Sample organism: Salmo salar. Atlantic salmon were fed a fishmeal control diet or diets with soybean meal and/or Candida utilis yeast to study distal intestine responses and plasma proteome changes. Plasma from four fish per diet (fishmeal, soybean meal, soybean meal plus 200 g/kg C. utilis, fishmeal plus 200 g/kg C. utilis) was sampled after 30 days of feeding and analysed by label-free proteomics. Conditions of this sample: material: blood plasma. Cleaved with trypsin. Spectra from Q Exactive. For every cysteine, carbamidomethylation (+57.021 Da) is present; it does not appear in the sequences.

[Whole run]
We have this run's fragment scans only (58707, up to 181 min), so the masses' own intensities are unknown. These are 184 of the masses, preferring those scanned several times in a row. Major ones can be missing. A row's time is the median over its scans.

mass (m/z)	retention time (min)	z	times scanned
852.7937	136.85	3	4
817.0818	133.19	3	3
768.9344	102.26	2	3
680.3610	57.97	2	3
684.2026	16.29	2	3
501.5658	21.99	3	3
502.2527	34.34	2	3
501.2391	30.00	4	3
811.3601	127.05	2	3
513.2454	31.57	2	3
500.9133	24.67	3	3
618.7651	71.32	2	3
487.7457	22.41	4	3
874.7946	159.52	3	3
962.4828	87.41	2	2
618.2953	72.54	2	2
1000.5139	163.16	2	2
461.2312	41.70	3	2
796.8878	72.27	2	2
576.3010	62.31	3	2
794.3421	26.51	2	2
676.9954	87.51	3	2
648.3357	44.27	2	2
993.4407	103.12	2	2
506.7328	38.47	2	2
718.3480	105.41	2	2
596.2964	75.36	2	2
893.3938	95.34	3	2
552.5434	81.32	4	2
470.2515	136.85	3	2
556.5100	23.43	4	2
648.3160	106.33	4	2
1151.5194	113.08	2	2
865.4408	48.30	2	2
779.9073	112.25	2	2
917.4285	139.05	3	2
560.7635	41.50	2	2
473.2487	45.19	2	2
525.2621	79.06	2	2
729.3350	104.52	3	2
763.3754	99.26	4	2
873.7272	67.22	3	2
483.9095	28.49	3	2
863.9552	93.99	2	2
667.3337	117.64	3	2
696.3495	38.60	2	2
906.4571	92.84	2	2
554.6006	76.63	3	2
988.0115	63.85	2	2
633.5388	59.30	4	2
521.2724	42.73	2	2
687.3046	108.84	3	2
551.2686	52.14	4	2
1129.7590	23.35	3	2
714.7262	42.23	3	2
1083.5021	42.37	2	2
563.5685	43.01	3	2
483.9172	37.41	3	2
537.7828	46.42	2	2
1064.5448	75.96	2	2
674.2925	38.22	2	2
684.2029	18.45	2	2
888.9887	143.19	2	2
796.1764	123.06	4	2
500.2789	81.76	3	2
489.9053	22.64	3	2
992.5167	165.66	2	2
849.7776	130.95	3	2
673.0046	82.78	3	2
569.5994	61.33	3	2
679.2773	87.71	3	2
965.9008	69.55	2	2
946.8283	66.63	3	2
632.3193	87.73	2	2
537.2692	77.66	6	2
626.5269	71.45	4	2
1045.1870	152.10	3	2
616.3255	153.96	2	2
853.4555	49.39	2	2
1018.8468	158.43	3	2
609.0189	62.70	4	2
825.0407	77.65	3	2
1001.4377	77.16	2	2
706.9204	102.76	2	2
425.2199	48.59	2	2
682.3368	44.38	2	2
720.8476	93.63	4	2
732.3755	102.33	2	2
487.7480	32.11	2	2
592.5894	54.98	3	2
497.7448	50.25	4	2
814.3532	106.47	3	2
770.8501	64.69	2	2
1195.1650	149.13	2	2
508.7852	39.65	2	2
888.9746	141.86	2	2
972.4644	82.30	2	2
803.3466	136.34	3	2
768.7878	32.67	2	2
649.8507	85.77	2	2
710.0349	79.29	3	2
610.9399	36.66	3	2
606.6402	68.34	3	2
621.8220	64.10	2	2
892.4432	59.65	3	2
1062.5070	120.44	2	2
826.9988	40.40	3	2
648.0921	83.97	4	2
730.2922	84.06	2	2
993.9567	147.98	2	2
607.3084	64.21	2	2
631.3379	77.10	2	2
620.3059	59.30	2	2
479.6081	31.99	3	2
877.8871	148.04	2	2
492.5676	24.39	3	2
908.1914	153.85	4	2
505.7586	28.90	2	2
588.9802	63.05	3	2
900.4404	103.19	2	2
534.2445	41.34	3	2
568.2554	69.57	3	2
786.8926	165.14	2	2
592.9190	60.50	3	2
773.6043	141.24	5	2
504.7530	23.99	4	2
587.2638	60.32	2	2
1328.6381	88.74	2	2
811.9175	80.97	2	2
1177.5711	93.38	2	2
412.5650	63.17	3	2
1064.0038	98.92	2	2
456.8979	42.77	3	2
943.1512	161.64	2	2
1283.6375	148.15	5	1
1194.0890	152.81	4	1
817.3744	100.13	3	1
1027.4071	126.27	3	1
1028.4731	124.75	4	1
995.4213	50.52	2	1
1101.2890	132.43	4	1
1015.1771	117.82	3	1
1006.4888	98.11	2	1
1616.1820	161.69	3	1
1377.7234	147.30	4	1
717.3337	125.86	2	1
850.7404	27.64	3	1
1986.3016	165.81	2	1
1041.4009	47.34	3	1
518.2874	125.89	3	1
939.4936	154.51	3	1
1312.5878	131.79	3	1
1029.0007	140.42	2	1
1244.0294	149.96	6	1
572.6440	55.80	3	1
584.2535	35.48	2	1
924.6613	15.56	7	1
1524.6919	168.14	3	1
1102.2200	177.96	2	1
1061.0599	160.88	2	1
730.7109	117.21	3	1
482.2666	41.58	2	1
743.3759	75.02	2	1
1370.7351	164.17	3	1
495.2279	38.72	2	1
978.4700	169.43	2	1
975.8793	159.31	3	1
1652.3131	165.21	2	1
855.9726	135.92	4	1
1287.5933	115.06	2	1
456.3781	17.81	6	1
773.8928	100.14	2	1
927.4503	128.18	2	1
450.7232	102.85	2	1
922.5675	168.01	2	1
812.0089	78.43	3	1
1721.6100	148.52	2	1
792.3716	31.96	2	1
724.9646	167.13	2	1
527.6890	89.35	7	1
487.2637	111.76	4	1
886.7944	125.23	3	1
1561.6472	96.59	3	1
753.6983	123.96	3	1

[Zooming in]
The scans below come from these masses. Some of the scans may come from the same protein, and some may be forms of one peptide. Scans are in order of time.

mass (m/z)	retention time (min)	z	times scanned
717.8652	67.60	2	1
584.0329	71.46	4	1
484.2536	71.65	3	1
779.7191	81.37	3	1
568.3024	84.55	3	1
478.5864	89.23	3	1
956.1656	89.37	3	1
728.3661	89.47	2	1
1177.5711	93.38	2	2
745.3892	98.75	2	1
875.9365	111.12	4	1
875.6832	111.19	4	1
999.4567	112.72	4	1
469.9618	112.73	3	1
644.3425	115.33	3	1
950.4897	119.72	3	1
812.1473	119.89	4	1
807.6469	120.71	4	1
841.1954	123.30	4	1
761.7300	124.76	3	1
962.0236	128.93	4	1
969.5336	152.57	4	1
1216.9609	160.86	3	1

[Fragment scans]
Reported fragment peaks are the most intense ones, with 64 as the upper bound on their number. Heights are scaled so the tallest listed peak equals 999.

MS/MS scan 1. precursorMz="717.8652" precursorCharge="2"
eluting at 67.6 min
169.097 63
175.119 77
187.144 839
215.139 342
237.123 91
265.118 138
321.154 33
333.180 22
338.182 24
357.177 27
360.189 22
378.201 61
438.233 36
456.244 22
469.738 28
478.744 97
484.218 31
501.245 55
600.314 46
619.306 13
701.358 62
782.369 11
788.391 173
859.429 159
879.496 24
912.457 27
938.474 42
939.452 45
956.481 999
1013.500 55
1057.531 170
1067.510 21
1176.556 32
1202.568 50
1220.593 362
Identified fragments: 175.12 y1 +R | 338.18 y2 +Y | 501.25 y3 +Y | 600.31 y4 +V | 701.36 y5 +T | 788.39 y6 +S | 859.43 y7 +A | 956.48 y8 +P | 478.74 y8^2 | 1057.53 y9 +T | 1220.59 y10 +Y | 215.14 b2 +TI | 378.20 b3 +Y | 321.15 y2-17 | 484.22 y3-17 | 938.47 y8-18 | 939.45 y8-17 | 469.74 y8-18^2 | 360.19 b3-18 | 187.14 a2 | 169.10 internal PA | 237.12 internal YT-28 | 265.12 internal YT | 357.18 internal TPAS | 456.24 internal PASTV | 619.31 internal PASTVY
Candidate: TIYTPASTVYYR
Probability: 99%
Protein: Complement C3 (LOC106595495, A0A1S3QRL5)

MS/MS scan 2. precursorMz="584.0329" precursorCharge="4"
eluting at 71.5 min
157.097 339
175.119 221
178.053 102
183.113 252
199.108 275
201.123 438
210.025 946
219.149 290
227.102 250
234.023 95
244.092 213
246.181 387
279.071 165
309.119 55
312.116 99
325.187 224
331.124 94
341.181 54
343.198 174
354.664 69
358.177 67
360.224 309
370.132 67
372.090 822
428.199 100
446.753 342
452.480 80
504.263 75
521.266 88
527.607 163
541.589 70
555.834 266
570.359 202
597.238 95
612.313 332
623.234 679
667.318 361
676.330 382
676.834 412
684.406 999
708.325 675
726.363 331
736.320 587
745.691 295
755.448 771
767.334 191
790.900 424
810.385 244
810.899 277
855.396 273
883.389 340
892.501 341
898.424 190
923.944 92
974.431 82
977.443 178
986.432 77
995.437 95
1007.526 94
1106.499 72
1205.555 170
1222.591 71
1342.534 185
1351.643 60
Identified fragments: 246.18 y2 +VK | 360.22 y3 +N | 570.36 y5 +PL | 684.41 y7 +GG | 755.45 y8 +A | 892.50 y9 +H | 446.75 y9^2 | 1007.53 y10 +D | 504.26 y10^2 | 1351.64 y13 +ESQ | 676.33 y13^2 | 157.10 b2 +VG | 358.18 b4 +SN | 623.23 b6 +E[Cation:Na]N | 736.32 b7 +I | 883.39 b8 +F | 343.20 y3-17 | 667.32 y13-18^2 | 790.90 y15-17^2 | 708.33 a7 | 855.40 a8 | 244.09 internal QD | 325.19 internal PLN | 331.12 internal SQD | 676.83 y13^2+i
Candidate: VGSNENIFVESQDHAGGPLNVK with a sodium ion in place of a proton (+21.982 Da); the site is not settled
Probability: 90%
Protein: Complement C3 (LOC106595495, A0A1S3QRL5)

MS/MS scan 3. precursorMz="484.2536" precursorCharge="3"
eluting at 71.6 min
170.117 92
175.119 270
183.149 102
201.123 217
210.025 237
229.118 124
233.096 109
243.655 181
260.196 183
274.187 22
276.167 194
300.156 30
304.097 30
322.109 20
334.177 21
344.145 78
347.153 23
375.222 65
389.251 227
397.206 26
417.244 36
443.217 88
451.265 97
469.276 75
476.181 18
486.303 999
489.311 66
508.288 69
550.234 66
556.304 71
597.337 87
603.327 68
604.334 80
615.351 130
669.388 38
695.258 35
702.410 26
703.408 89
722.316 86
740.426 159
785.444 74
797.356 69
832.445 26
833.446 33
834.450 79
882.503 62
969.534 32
Identified fragments: 175.12 y1 +R | 276.17 y2 +T | 389.25 y3 +L | 486.30 y4 +P | 243.66 y4^2 | 615.35 y5 +E | 785.44 y7 +GL | 882.50 y8 +P | 969.53 y9 +S | 334.18 b3 +VFS | 722.32 b7 | 469.28 y4-17 | 597.34 y5-18 | 550.23 b5-18 | 300.16 internal GLE | 304.10 internal SM[Oxidation]S-18 | 322.11 internal SM[Oxidation]S | 397.21 internal PGLE
Candidate: VFSM[Oxidation]SPGLEPLTR picked at isotope +1
Probability: 99%
Protein: Complement C3 (LOC106595495, A0A1S3QRL5)

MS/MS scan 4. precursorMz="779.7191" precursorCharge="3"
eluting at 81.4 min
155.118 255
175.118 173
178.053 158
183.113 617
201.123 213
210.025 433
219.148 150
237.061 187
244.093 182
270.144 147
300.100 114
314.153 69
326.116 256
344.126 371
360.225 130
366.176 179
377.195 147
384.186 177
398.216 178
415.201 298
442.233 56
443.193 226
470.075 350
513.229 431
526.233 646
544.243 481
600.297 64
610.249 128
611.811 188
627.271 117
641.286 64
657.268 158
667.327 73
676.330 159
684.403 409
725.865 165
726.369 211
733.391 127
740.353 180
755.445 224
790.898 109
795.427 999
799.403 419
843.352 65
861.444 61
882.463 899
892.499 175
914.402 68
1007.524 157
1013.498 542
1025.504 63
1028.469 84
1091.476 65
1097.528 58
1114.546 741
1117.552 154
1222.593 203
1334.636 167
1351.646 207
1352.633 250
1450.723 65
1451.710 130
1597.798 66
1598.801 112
Relative to scan 2, this peptide measures about 4.03 Da heavier. The peaks in common include scan 2's y3, y7, y8, y9, y10, y13 and y13^2. Moved by the same mass: that scan's b6 to 627.27, b7 to 740.35.
Identified fragments: 360.23 y3 +NVK | 684.40 y7 | 755.45 y8 +A | 892.50 y9 +H | 1007.52 y10 +D | 611.81 y12^2 +SQ | 1351.65 y13 +E | 676.33 y13^2 | 1450.72 y14 +V | 725.87 y14^2 | 1597.80 y15 +F | 799.40 y15^2 | 183.11 b2 +[Delta:H(2)C(2)]-VG | 270.14 b3 +S | 384.19 b4 +N | 513.23 b5 +E | 627.27 b6 +N | 740.35 b7 +I | 1334.64 y13-17 | 667.33 y13-18^2 | 1025.50 y19-18^2 | 366.18 b4-18 | 610.25 b6-17 | 1097.53 b10-18 | 155.12 a2 | 726.37 y14^2+i | 1598.80 y15+i
Candidate: [Delta:H(2)C(2)]-VGSNENIFVESQDHAGGPLNVK
Probability: 85%
Protein: Complement C3 (LOC106595495, A0A1S3QRL5)

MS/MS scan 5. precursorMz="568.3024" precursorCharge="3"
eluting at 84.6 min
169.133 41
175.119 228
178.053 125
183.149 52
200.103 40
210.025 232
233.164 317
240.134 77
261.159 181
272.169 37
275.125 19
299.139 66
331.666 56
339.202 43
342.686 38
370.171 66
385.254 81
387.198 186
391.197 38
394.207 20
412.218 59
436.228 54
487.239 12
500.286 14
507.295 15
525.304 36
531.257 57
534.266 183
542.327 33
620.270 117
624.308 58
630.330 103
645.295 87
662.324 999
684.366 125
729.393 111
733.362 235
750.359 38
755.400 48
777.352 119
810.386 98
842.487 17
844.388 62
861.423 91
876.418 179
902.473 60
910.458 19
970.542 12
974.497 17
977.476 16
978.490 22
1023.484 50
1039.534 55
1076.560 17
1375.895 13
Identified fragments: 175.12 y1 +R | 387.20 y3 +PD | 534.27 y4 +F | 662.32 y5 +Q | 331.67 y5^2 | 733.36 y6 +A | 861.42 y7 +Q | 974.50 y8 +L | 240.13 b2 +[Gln->pyro-Glu]-QK | 531.26 b4 +QY | 630.33 b5 +V | 729.39 b6 +V | 970.54 b8 +LQ | 370.17 y3-17 | 645.30 y5-17 | 844.39 y7-17 | 200.10 internal QA | 391.20 internal QYV
Candidate: [Gln->pyro-Glu]-QKQYVVLQAQFPDR
Probability: 99%
Protein: Complement C3 (LOC106595495, A0A1S3QRL5)
Likely co-fragmented peptide: LFVDPENFR/2 at m/z 568.79, with 261.16 b2 | 436.23 y3 | 777.35 y6 | 876.42 y7 | 1023.48 y8

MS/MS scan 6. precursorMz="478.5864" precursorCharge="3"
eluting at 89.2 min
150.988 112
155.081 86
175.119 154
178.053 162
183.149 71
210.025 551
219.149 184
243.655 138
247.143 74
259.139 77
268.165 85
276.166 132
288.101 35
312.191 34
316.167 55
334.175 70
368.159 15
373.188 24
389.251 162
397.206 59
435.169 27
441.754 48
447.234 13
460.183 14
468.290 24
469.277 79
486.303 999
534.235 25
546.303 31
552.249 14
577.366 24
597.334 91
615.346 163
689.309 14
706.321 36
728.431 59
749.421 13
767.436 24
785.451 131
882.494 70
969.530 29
Identified fragments: 175.12 y1 +R | 276.17 y2 +T | 389.25 y3 +L | 486.30 y4 +P | 243.66 y4^2 | 615.35 y5 +E | 728.43 y6 +L | 785.45 y7 +G | 882.49 y8 +P | 441.75 y8^2 | 969.53 y9 +S | 247.14 b2 +VF | 334.18 b3 +S | 552.25 b5 +MS | 706.32 b7 +PG | 259.14 y2-17 | 468.29 y4-18 | 469.28 y4-17 | 597.33 y5-18 | 767.44 y7-18 | 316.17 b3-18 | 534.24 b5-18 | 219.15 a2 | 155.08 internal PG | 268.17 internal PGL | 312.19 internal PLT | 397.21 internal PGLE
Candidate: VFSMSPGLEPLTR
Probability: 99%
Protein: Complement C3 (LOC106595495, A0A1S3QRL5)

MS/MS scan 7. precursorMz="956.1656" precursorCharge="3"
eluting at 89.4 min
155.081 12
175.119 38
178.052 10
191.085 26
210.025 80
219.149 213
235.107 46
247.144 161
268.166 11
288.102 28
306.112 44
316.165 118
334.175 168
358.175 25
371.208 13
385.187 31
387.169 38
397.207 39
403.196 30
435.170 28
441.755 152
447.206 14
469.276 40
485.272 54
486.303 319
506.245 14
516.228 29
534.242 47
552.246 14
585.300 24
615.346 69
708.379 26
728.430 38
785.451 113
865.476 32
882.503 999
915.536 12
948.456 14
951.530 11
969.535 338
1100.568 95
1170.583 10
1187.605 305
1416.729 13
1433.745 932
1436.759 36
Identified fragments: 175.12 y1 +R | 486.30 y4 +PLT | 615.35 y5 +E | 728.43 y6 +L | 785.45 y7 +G | 882.50 y8 +P | 441.76 y8^2 | 469.28 y4-17 | 865.48 y8-17 | 1100.57 y19-17^2 | 268.17 internal PGL | 316.17 internal VFS-18 | 334.18 internal VFS | 387.17 internal MTPG | 397.21 internal PGLE
Candidate: TIYTPASTVYYRVFSMTPGLEPLTR picked at isotope +3
Probability: 90%
Protein: a variant or close relative of Complement C3 (LOC106595495, A0A1S3QRL5)

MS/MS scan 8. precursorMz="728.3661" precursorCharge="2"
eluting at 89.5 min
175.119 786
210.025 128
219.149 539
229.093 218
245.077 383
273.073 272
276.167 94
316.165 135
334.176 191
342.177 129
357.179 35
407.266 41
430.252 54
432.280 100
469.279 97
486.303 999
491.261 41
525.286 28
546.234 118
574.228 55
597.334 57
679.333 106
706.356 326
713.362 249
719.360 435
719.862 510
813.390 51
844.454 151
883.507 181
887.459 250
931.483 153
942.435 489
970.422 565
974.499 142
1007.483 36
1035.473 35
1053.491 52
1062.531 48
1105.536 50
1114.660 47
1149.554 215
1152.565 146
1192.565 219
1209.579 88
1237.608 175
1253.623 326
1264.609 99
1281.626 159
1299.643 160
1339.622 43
Identified fragments: 175.12 y1 +R | 276.17 y2 +T | 486.30 y4 +PL | 1209.58 y11 | 334.18 b3 +VFS | 970.42 b9 | 1281.63 b12 +PLT | 469.28 y4-17 | 887.46 y8-17 | 974.50 y9-17 | 1105.54 y10-17 | 1192.57 y11-17 | 1339.62 y12-17 | 316.17 b3-18 | 219.15 a2 | 942.44 a9 | 1253.62 a12 | 719.36 parent-18^2 | 719.86 parent-18^2+i
Candidate: VFSMSPGLEPLTR plus a sodium ion in place of a proton (+21.982 Da), site not determined
Probability: 40%
Protein: Complement C3 (LOC106595495, A0A1S3QRL5), if the peptide is right

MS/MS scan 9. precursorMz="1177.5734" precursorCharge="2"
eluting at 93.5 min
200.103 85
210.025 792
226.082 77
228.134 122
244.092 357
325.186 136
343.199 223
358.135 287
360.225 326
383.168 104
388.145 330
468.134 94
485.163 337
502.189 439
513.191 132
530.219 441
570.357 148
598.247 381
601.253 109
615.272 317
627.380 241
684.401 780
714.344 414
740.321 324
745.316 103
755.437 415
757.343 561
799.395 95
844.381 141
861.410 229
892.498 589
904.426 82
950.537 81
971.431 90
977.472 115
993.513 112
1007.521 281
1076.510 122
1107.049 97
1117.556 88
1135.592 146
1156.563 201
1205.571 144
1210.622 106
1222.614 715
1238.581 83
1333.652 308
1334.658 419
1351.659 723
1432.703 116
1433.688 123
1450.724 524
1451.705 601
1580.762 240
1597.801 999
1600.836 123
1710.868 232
Relative to scan 4, the neutral mass is about 17.00 Da heavier. Recurring here: scan 4's y7, y8, y9, y10, y13, y14, y15 and y15^2. Moved by the same mass: that scan's b2 to 200.10, b5 to 530.22, b7 to 757.34.
Identified fragments: 360.23 y3 +NVK | 570.36 y5 +PL | 627.38 y6 +G | 684.40 y7 +G | 755.44 y8 +A | 892.50 y9 +H | 1007.52 y10 +D | 1135.59 y11 +Q | 1222.61 y12 +S | 1351.66 y13 +E | 1450.72 y14 +V | 1597.80 y15 +F | 799.40 y15^2 | 1710.87 y16 +I | 977.47 y18^2 +EN | 200.10 b2 +[Carbamyl]-VG | 530.22 b5 +SNE | 757.34 b7 +NI | 904.43 b8 +F | 343.20 y3-17 | 1117.56 y11-18 | 1205.57 y12-17 | 1333.65 y13-18 | 1432.70 y14-18 | 1433.69 y14-17 | 1580.76 y15-17 | 383.17 b4-18 | 513.19 b5-17 | 740.32 b7-17 | 226.08 internal NE-18 | 228.13 internal NI | 244.09 internal NE | 325.19 internal PLN | 358.14 internal NEN | 388.15 internal GSNE | 1334.66 y13-18+i
Candidate: [Carbamyl]-VGSNENIFVESQDHAGGPLNVK
Probability: 55%
Protein: Complement C3 (LOC106595495, A0A1S3QRL5), if the peptide is right

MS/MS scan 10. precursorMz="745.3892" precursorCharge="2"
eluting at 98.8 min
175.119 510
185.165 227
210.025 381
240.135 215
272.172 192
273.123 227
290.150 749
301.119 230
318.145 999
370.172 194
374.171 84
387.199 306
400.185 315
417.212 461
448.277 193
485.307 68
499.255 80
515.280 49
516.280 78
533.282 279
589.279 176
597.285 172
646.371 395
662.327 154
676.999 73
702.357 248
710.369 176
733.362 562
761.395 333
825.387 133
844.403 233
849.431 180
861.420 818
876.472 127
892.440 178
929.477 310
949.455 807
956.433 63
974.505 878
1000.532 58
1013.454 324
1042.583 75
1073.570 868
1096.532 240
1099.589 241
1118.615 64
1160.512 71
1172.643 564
Relative to scan 5, this peptide measures about 213.12 Da lighter. Shared peaks include scan 5's y1, y3, y5, y6, y7 and y8. Shifted by that mass: scan 5's b5 to 417.21 (b3 here), b6 to 516.28 (b4 here).
Identified fragments: 175.12 y1 +R | 387.20 y3 +PD | 662.33 y5 +QF | 733.36 y6 +A | 861.42 y7 +Q | 974.51 y8 +L | 1073.57 y9 +V | 1172.64 y10 +V | 318.15 b2 +[Delta:H(2)C(2)]-QY | 417.21 b3 +V | 516.28 b4 +V | 273.12 y2-17 | 370.17 y3-17 | 844.40 y7-17 | 301.12 b2-17 | 400.19 b3-17 | 499.26 b4-17
Candidate: [Delta:H(2)C(2)]-QYVVLQAQFPDR
Probability: 55%
Protein: Complement C3 (LOC106595495, A0A1S3QRL5), if the peptide is right

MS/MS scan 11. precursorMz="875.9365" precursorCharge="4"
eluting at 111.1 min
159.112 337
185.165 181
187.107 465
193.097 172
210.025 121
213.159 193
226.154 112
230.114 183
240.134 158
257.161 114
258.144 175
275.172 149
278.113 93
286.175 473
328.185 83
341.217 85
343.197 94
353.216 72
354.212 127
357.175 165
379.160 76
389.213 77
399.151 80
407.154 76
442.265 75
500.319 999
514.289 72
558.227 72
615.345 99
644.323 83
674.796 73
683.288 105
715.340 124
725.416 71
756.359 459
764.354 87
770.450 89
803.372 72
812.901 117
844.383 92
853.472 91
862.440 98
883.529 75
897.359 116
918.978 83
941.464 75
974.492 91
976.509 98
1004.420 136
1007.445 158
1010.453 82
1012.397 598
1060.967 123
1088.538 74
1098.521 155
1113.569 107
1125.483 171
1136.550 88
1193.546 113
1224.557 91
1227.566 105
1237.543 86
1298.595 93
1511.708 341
Identified fragments: 275.17 y2 +QK | 500.32 y4 +PK | 615.35 y5 +D | 976.51 y8 +FVD | 1113.57 y9 +H | 1511.71 y13 | 756.36 y13^2 | 812.90 y14^2 +I | 862.44 y15^2 +V | 918.98 y16^2 +L | 187.11 b2 +SV | 286.18 b3 +V | 514.29 b5 +LD | 941.46 b9 | 1088.54 b10 +F | 257.16 y2-18 | 258.14 y2-17 | 357.18 y6-17^2 | 974.49 y17-17^2 | 159.11 a2 | 185.17 internal VL-28 | 213.16 internal VL | 226.15 internal PK | 230.11 internal TQ | 328.19 internal VLD | 341.22 internal QLV | 343.20 internal TQL | 354.21 internal PKQ | 399.15 internal PEGD | 442.27 internal TQLV
Candidate: SVVLDQANNFQAM[Oxidation]TQLVIPEGDHFVDDPKQK picked at isotope +1
Probability: 90%
Protein: Complement C3 (LOC106595495, A0A1S3QRL5)

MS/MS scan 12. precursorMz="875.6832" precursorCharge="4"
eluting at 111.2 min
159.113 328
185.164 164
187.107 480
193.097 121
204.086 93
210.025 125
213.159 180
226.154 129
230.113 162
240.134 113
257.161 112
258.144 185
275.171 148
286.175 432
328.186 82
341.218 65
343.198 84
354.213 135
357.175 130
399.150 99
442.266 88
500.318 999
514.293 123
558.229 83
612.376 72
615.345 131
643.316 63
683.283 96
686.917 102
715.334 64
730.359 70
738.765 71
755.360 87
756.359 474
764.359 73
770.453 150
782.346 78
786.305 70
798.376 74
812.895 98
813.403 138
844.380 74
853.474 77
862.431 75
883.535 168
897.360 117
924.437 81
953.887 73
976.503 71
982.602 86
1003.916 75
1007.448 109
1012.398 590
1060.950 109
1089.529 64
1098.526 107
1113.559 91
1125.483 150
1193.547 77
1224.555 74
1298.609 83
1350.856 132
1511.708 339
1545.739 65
Identified fragments: 275.17 y2 +QK | 500.32 y4 +PK | 615.35 y5 +D | 976.50 y8 +FVD | 1113.56 y9 +H | 643.32 y11^2 +GD | 1511.71 y13 +PE | 756.36 y13^2 | 812.90 y14^2 +I | 862.43 y15^2 +V | 187.11 b2 +SV | 286.18 b3 +V | 514.29 b5 +LD | 257.16 y2-18 | 258.14 y2-17 | 357.18 y6-17^2 | 1098.53 y19-17^2 | 924.44 b9-17 | 159.11 a2 | 185.16 internal VL-28 | 213.16 internal VL | 226.15 internal PK | 230.11 internal TQ | 328.19 internal VLD | 341.22 internal QLV | 343.20 internal TQL | 354.21 internal PKQ | 399.15 internal PEGD | 442.27 internal TQLV | 813.40 y14^2+i
Candidate: SVVLDQANNFQAM[Oxidation]TQLVIPEGDHFVDDPKQK
Probability: 90%
Protein: Complement C3 (LOC106595495, A0A1S3QRL5)

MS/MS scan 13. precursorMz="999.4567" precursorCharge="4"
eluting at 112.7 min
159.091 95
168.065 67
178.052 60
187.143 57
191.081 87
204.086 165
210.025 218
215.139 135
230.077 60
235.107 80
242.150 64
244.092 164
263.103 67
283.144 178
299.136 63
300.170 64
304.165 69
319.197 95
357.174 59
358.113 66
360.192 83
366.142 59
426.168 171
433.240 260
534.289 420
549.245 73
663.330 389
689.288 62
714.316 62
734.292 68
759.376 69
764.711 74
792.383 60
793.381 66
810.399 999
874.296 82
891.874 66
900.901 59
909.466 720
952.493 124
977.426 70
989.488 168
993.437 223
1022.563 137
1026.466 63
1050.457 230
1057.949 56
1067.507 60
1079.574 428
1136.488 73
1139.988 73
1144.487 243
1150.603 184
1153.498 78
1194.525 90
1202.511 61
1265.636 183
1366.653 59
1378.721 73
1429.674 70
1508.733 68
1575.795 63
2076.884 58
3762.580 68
Identified fragments: 319.20 y3 +TAK | 433.24 y4 +N | 534.29 y5 +T | 663.33 y6 +E | 810.40 y7 +F | 300.17 b2 +IW | 993.44 b19^2 | 1050.46 b20^2 +N | 792.38 y7-18 | 242.15 internal AGL | 244.09 internal GAD | 304.17 internal GVF | 357.17 internal DAGL | 426.17 internal FYD | 159.09 immonium W | 793.38 y7-18+i
Candidate: IWDTIEKHDTGCTAGGGADNM[Oxidation]GVFYDAGLLFETNTAK picked at isotope +3
Probability: 35%
Also possible: IWDTIEKHDTGCTAGGGADN[Deamidated]M[Oxidation]GVFYDAGLLFETNTAK picked at isotope +2 - 20%
The extra dalton could be deamidation or an isotope peak.
Protein: a variant or close relative of Complement C3 (LOC106595495, A0A1S3QRL5), if the peptide is right

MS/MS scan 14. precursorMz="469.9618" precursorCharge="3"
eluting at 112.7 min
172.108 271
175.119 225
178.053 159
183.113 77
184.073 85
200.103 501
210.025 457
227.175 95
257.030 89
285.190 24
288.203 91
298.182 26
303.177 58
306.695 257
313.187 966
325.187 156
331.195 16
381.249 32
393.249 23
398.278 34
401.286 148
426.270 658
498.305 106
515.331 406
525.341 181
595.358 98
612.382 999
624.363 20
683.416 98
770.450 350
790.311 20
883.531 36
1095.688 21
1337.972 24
Identified fragments: 175.12 y1 +R | 288.20 y2 +L | 401.29 y3 +L | 515.33 y4 +N | 612.38 y5 +P | 306.70 y5^2 | 683.42 y6 +A | 770.45 y7 +S | 883.53 y8 +L | 1095.69 y10 +LV | 200.10 b3 +GAA | 313.19 b4 +L | 426.27 b5 +L | 525.34 b6 +V | 498.31 y4-17 | 595.36 y5-17 | 298.18 y5-17^2 | 172.11 a3 | 285.19 a4 | 398.28 a5 | 227.18 internal LL | 325.19 internal PNL
Candidate: GAALLVLSAPNLLR
Probability: 99%
Protein: Complement C3 (LOC106595495, A0A1S3QRL5)

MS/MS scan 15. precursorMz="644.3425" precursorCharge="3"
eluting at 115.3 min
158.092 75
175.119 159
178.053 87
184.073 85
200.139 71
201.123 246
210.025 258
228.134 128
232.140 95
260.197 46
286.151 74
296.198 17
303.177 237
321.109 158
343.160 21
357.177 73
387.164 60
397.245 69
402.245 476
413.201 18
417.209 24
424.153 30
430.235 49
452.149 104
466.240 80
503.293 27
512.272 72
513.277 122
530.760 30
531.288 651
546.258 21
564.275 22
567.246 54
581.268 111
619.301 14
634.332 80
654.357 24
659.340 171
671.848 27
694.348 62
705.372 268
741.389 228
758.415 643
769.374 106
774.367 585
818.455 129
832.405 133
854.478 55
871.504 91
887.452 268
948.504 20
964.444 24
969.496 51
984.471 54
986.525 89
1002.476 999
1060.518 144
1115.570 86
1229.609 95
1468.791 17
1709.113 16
Identified fragments: 175.12 y1 +R | 232.14 y2 +G | 303.18 y3 +A | 402.25 y4 +V | 531.29 y5 +E | 758.42 y7 +NL | 871.50 y8 +I | 705.37 y12^2 | 158.09 y1-17 | 286.15 y3-17 | 513.28 y5-18 | 741.39 y7-17 | 854.48 y8-17 | 201.12 a2 | 200.14 internal IN-28 | 228.13 internal IN | 357.18 internal NLE
Candidate: DLKYFDLYINLEVAGR picked at isotope +2
Probability: 99%
Protein: a variant or close relative of Complement C3 (LOC106595495, A0A1S3QRL5)

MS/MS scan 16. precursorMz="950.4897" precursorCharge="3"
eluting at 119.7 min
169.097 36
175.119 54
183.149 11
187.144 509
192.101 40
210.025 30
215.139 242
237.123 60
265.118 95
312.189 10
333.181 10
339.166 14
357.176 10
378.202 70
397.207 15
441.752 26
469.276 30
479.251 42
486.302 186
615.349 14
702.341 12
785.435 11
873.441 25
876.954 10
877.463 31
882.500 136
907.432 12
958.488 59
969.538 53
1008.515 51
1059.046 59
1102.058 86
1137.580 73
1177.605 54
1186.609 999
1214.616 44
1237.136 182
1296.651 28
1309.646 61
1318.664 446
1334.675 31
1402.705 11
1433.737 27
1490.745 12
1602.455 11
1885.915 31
Against scan 1, the neutral mass is about 1414.73 Da heavier. Shared peaks include scan 1's b2, b3 and y1.
Identified fragments: 175.12 y1 +R | 486.30 y4 +PLT | 615.35 y5 +E | 882.50 y8 +PGL | 441.75 y8^2 | 969.54 y9 +S | 1334.68 y12 +FSM | 1433.74 y13 +V | 876.95 y15^2 +YR | 958.49 y16^2 +Y | 1102.06 y19^2 +STV | 1137.58 y20^2 +A | 215.14 b2 +TI | 378.20 b3 +Y | 479.25 b4 +T | 469.28 y4-17 | 1177.61 y21-17^2 | 1309.65 y23-17^2 | 187.14 a2 | 169.10 internal PA | 237.12 internal YT-28 | 265.12 internal YT | 312.19 internal PLT | 357.18 internal TPAS | 397.21 internal PGLE
Candidate: TIYTPASTVYYRVFSMSPGLEPLTR
Probability: 99%
Protein: Complement C3 (LOC106595495, A0A1S3QRL5)

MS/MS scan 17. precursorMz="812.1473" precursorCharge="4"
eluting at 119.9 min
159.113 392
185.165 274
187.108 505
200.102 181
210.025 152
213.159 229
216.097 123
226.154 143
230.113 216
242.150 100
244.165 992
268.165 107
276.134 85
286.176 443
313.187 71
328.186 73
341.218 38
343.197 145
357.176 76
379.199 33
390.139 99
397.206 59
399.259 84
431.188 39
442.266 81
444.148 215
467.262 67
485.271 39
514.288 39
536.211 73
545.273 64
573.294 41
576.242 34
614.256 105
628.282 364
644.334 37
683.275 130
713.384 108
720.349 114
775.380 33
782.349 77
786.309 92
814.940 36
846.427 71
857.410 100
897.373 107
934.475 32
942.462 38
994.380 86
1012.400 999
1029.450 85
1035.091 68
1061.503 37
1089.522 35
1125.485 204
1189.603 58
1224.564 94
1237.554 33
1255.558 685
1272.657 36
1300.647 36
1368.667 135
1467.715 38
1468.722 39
Identified fragments: 244.17 y2 +PK | 573.29 y5 +VDD | 720.35 y6 +F | 857.41 y7 +H | 1029.45 y9 +GD | 1255.56 y11 +PE | 628.28 y11^2 | 1467.72 y13 +VI | 187.11 b2 +SV | 286.18 b3 +V | 399.26 b4 +L | 514.29 b5 +D | 713.38 b7 +QA | 942.46 b9 +NN[Deamidated] | 1089.52 b10 +F | 226.15 y2-18 | 1237.55 y11-18 | 846.43 y15-17^2 | 268.17 b3-18 | 159.11 a2 | 185.17 internal VL-28 | 200.10 internal QA | 213.16 internal VL | 230.11 internal TQ | 242.15 internal QL | 276.13 internal FQ | 328.19 internal VLD | 341.22 internal QLV | 343.20 internal TQL | 357.18 internal LDQ | 397.21 internal IPEG | 442.27 internal TQLV | 536.21 internal PEGDH | 683.28 internal PEGDHF | 1468.72 y13+i
Candidate: SVVLDQANN[Deamidated]FQAM[Oxidation]TQLVIPEGDHFVDDPK picked at isotope +1
Probability: 30%
Also possible: SVVLDQAN[Deamidated]NFQAM[Oxidation]TQLVIPEGDHFVDDPK picked at isotope +1 - 30%; SVVLDQANNFQAM[Oxidation]TQLVIPEGDHFVDDPK picked at isotope +2 - 25%
The extra dalton could be deamidation or an isotope peak.
Protein: Complement C3 (LOC106595495, A0A1S3QRL5)

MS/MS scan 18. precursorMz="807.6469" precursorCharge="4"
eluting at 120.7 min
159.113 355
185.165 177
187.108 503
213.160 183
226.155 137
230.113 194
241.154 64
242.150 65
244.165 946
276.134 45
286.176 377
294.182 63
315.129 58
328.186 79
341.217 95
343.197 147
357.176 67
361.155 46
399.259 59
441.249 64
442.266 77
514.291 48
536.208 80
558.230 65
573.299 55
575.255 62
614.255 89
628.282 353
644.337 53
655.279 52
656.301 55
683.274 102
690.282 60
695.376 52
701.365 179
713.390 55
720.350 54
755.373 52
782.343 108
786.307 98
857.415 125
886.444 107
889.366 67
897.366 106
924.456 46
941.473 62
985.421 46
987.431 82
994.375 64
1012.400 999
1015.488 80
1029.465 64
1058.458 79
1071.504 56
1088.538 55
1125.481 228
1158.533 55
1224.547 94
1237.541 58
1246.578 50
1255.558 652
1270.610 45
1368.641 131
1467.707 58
Compared with scan 12, this peptide measures about 272.15 Da lighter. Shared peaks include scan 12's b2, b3 and b5.
Identified fragments: 244.17 y2 +PK | 720.35 y6 | 857.42 y7 +H | 1029.47 y9 +GD | 1255.56 y11 +PE | 628.28 y11^2 | 1368.64 y12 +I | 1467.71 y13 +V | 187.11 b2 +SV | 286.18 b3 +V | 399.26 b4 +L | 514.29 b5 +D | 713.39 b7 +QA | 941.47 b9 +NN | 1088.54 b10 +F | 226.16 y2-18 | 1237.54 y11-18 | 695.38 b7-18 | 1071.50 b10-17 | 1270.61 b12-17 | 159.11 a2 | 185.17 internal VL-28 | 213.16 internal VL | 230.11 internal TQ | 242.15 internal QL | 276.13 internal FQ | 315.13 internal DQA | 328.19 internal VLD | 341.22 internal QLV | 343.20 internal TQL | 357.18 internal LDQ | 361.16 internal MTQ | 442.27 internal TQLV | 536.21 internal PEGDH | 683.27 internal PEGDHF
Candidate: SVVLDQANNFQAMTQLVIPEGDHFVDDPK
Probability: 99%
Protein: Complement C3 (LOC106595495, A0A1S3QRL5)

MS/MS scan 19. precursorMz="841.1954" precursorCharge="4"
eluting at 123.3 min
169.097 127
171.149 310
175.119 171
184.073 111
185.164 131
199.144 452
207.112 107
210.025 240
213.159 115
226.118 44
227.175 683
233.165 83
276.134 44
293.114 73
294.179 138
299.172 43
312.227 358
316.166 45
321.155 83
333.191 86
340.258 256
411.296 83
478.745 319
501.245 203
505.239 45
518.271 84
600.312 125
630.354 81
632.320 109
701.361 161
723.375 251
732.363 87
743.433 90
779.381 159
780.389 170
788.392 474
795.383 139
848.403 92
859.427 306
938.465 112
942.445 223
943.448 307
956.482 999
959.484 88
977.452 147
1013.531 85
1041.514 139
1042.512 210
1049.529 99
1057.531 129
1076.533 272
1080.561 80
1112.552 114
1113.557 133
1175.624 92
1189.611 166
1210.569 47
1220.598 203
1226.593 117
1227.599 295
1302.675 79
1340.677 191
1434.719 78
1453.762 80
Identified fragments: 175.12 y1 +R | 501.25 y3 +YY | 600.31 y4 +V | 701.36 y5 +T | 788.39 y6 +S | 859.43 y7 +A | 956.48 y8 +P | 478.75 y8^2 | 1057.53 y9 +T | 1220.60 y10 +Y | 1434.72 y12 +TI | 199.14 b2 +VV | 312.23 b3 +L | 411.30 b4 +V | 1080.56 b10 | 321.16 y2-17 | 938.47 y8-18 | 171.15 a2 | 169.10 internal PA | 185.16 internal VL-28 | 213.16 internal VL | 276.13 internal FQ
Candidate: VVLVSFQSGYIFIQTDKTIYTPASTVYYR picked at isotope +2
Probability: 98%
Protein: Complement C3 (LOC106595495, A0A1S3QRL5)

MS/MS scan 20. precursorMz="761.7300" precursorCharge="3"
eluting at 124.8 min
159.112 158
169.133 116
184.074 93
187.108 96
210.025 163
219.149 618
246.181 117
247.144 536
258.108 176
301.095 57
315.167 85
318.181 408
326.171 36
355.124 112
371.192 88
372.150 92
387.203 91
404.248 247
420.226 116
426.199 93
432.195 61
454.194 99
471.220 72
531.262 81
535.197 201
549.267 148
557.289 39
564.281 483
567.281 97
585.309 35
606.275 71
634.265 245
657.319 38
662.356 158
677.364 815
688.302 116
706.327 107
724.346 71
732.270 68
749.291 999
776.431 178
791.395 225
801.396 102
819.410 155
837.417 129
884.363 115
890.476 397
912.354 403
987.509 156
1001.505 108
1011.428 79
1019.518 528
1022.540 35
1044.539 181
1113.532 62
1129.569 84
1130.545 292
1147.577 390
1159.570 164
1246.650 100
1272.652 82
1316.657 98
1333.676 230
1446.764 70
Identified fragments: 246.18 y2 +VK | 159.11 y3^2 +A | 404.25 y4 +S | 564.28 y5 +C | 677.36 y6 +L | 776.43 y7 +V | 890.48 y8 +N | 1019.52 y9 +E | 1147.58 y10 +Q | 1246.65 y11 +V | 1333.68 y12 +S | 1446.76 y13 +I | 247.14 b2 +VF | 318.18 b3 +A | 837.42 b8 | 1001.51 y9-18 | 1129.57 y10-18 | 1130.55 y10-17 | 1316.66 y12-17 | 706.33 b7-18 | 819.41 b8-18 | 219.15 a2 | 187.11 internal SV | 258.11 internal QE | 315.17 internal SVQ | 372.15 internal QEN | 471.22 internal VQEN
Candidate: VFAMSSTLISVQENVLCSAVK
Probability: 99%
Protein: a variant or close relative of Complement C3 (LOC106595495, A0A1S3QRL5)

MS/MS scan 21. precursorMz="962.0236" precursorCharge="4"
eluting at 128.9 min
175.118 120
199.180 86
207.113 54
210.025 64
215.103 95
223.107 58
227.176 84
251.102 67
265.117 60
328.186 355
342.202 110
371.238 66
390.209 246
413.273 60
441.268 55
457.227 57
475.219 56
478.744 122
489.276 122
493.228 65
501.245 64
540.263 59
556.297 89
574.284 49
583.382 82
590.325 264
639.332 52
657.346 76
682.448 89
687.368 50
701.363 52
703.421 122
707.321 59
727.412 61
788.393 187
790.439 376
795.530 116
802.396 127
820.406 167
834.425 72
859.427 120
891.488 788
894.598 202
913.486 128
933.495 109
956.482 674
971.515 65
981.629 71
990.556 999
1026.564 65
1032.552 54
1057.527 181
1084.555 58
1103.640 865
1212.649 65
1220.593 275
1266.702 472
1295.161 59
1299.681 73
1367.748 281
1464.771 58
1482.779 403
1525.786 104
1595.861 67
Identified fragments: 175.12 y1 +R | 501.25 y3 +YY | 701.36 y5 +TV | 788.39 y6 +S | 859.43 y7 +A | 956.48 y8 +P | 478.74 y8^2 | 1057.53 y9 +T | 1220.59 y10 +Y | 227.18 b2 +LL | 583.38 b5 +EKV | 682.45 b6 +V | 795.53 b7 +L | 894.60 b8 +V | 981.63 b9 +S | 199.18 a2
Candidate: LLEKVVLVSFQSGYIFIQTDKTIYTPASTVYYR picked at isotope +2
Probability: 85%
Protein: Complement C3 (LOC106595495, A0A1S3QRL5)

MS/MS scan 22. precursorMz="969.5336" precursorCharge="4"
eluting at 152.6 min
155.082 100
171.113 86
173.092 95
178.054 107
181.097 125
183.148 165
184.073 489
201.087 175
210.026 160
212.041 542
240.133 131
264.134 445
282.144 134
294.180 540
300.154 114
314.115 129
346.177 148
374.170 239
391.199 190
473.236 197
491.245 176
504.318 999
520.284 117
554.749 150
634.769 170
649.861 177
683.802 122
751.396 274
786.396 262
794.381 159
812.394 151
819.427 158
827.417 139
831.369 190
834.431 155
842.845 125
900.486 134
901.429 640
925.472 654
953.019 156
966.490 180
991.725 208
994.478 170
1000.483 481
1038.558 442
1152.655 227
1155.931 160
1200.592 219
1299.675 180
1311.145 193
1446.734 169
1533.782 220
Identified fragments: 491.25 y4 | 751.40 y6 +FI | 1299.68 y11 | 1446.73 y12 +F | 1533.78 y13 +S | 391.20 b3 +QYV | 173.09 y3-18^2 | 374.17 b3-17 | 473.24 b4-17 | 264.13 a2
Candidate: QYVVLQAQFPDRLLEKVVLVSFQSGYIFIQTDK picked at isotope +3
Probability: 55%
Protein: Complement C3 (LOC106595495, A0A1S3QRL5), if the peptide is right

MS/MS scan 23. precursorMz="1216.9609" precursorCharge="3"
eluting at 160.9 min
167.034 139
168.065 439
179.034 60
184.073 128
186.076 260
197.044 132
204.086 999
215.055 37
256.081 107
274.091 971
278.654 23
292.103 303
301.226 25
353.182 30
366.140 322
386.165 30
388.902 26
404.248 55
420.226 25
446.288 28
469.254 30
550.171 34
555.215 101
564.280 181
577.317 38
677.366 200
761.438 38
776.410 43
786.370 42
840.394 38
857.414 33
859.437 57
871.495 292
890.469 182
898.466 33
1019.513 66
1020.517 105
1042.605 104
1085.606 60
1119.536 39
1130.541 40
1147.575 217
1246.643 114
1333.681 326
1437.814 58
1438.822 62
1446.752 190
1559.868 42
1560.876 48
Identified fragments: 404.25 y4 | 564.28 y5 +C | 677.37 y6 +L | 890.47 y8 +NV | 1019.51 y9 +E | 1147.58 y10 +Q | 1246.64 y11 +V | 1333.68 y12 +S | 1446.75 y13 +I | 1559.87 y14 +L | 1130.54 y10-17 | 386.17 b4-18 | 786.37 b7-18 | 857.41 b8-18 | 1119.54 b10-18 | 898.47 b16-17^2 | 1020.52 y9+i | 1560.88 y14+i
Candidate: QSSTWLTAYVVKVFAMSSTLISVQENVLCSAVK picked at isotope +2
Probability: 90%
Protein: a variant or close relative of Complement C3 (LOC106595495, A0A1S3QRL5)

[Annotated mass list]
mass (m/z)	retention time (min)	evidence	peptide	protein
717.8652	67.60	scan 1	TIYTPASTVYYR	Complement C3 (A0A1S3QRL5)
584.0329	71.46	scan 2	VGSNENIFVESQDHAGGPLNVK plus a sodium ion in place of a proton (+21.982 Da), site not determined	Complement C3 (A0A1S3QRL5)
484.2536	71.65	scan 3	VFSM[Oxidation]SPGLEPLTR picked at isotope +1	Complement C3 (A0A1S3QRL5)
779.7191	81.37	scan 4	[Delta:H(2)C(2)]-VGSNENIFVESQDHAGGPLNVK	Complement C3 (A0A1S3QRL5)
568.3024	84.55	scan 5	[Gln->pyro-Glu]-QKQYVVLQAQFPDR	Complement C3 (A0A1S3QRL5)
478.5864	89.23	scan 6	VFSMSPGLEPLTR	Complement C3 (A0A1S3QRL5)
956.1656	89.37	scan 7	TIYTPASTVYYRVFSMTPGLEPLTR picked at isotope +3	a variant or close relative of Complement C3 (A0A1S3QRL5)
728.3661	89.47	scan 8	VFSMSPGLEPLTR and a sodium ion in place of a proton (+21.982 Da), position not fixed by the fragments (only a guess)	Complement C3 (A0A1S3QRL5), if the peptide is right
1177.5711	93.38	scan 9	[Carbamyl]-VGSNENIFVESQDHAGGPLNVK (uncertain)	Complement C3 (A0A1S3QRL5), if the peptide is right
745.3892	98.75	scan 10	[Delta:H(2)C(2)]-QYVVLQAQFPDR (uncertain)	Complement C3 (A0A1S3QRL5), if the peptide is right
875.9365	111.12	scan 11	SVVLDQANNFQAM[Oxidation]TQLVIPEGDHFVDDPKQK picked at isotope +1	Complement C3 (A0A1S3QRL5)
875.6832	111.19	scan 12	SVVLDQANNFQAM[Oxidation]TQLVIPEGDHFVDDPKQK	Complement C3 (A0A1S3QRL5)
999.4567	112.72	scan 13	IWDTIEKHDTGCTAGGGADNM[Oxidation]GVFYDAGLLFETNTAK picked at isotope +3 (only a guess)	a variant or close relative of Complement C3 (A0A1S3QRL5), if the peptide is right
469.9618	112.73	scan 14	GAALLVLSAPNLLR	Complement C3 (A0A1S3QRL5)
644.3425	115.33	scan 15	DLKYFDLYINLEVAGR picked at isotope +2	a variant or close relative of Complement C3 (A0A1S3QRL5)
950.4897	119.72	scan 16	TIYTPASTVYYRVFSMSPGLEPLTR	Complement C3 (A0A1S3QRL5)
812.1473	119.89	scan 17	SVVLDQANN[Deamidated]FQAM[Oxidation]TQLVIPEGDHFVDDPK picked at isotope +1 (uncertain)	Complement C3 (A0A1S3QRL5)
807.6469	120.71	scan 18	SVVLDQANNFQAMTQLVIPEGDHFVDDPK	Complement C3 (A0A1S3QRL5)
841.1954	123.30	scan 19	VVLVSFQSGYIFIQTDKTIYTPASTVYYR picked at isotope +2	Complement C3 (A0A1S3QRL5)
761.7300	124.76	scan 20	VFAMSSTLISVQENVLCSAVK	a variant or close relative of Complement C3 (A0A1S3QRL5)
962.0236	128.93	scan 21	LLEKVVLVSFQSGYIFIQTDKTIYTPASTVYYR picked at isotope +2	Complement C3 (A0A1S3QRL5)
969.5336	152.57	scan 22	QYVVLQAQFPDRLLEKVVLVSFQSGYIFIQTDK picked at isotope +3 (uncertain)	Complement C3 (A0A1S3QRL5), if the peptide is right
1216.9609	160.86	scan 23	QSSTWLTAYVVKVFAMSSTLISVQENVLCSAVK picked at isotope +2	a variant or close relative of Complement C3 (A0A1S3QRL5)

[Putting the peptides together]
- Scans 1, 2, 3, 4, 5, 6, 7, 11, 12, 14, 15, 16, 17, 18, 19, 20, 21 and 23: 14 peptides of Complement C3 (LOC106595495, A0A1S3QRL5) or of its close relatives. Scans 8, 9, 10, 13 and 22 may belong here too.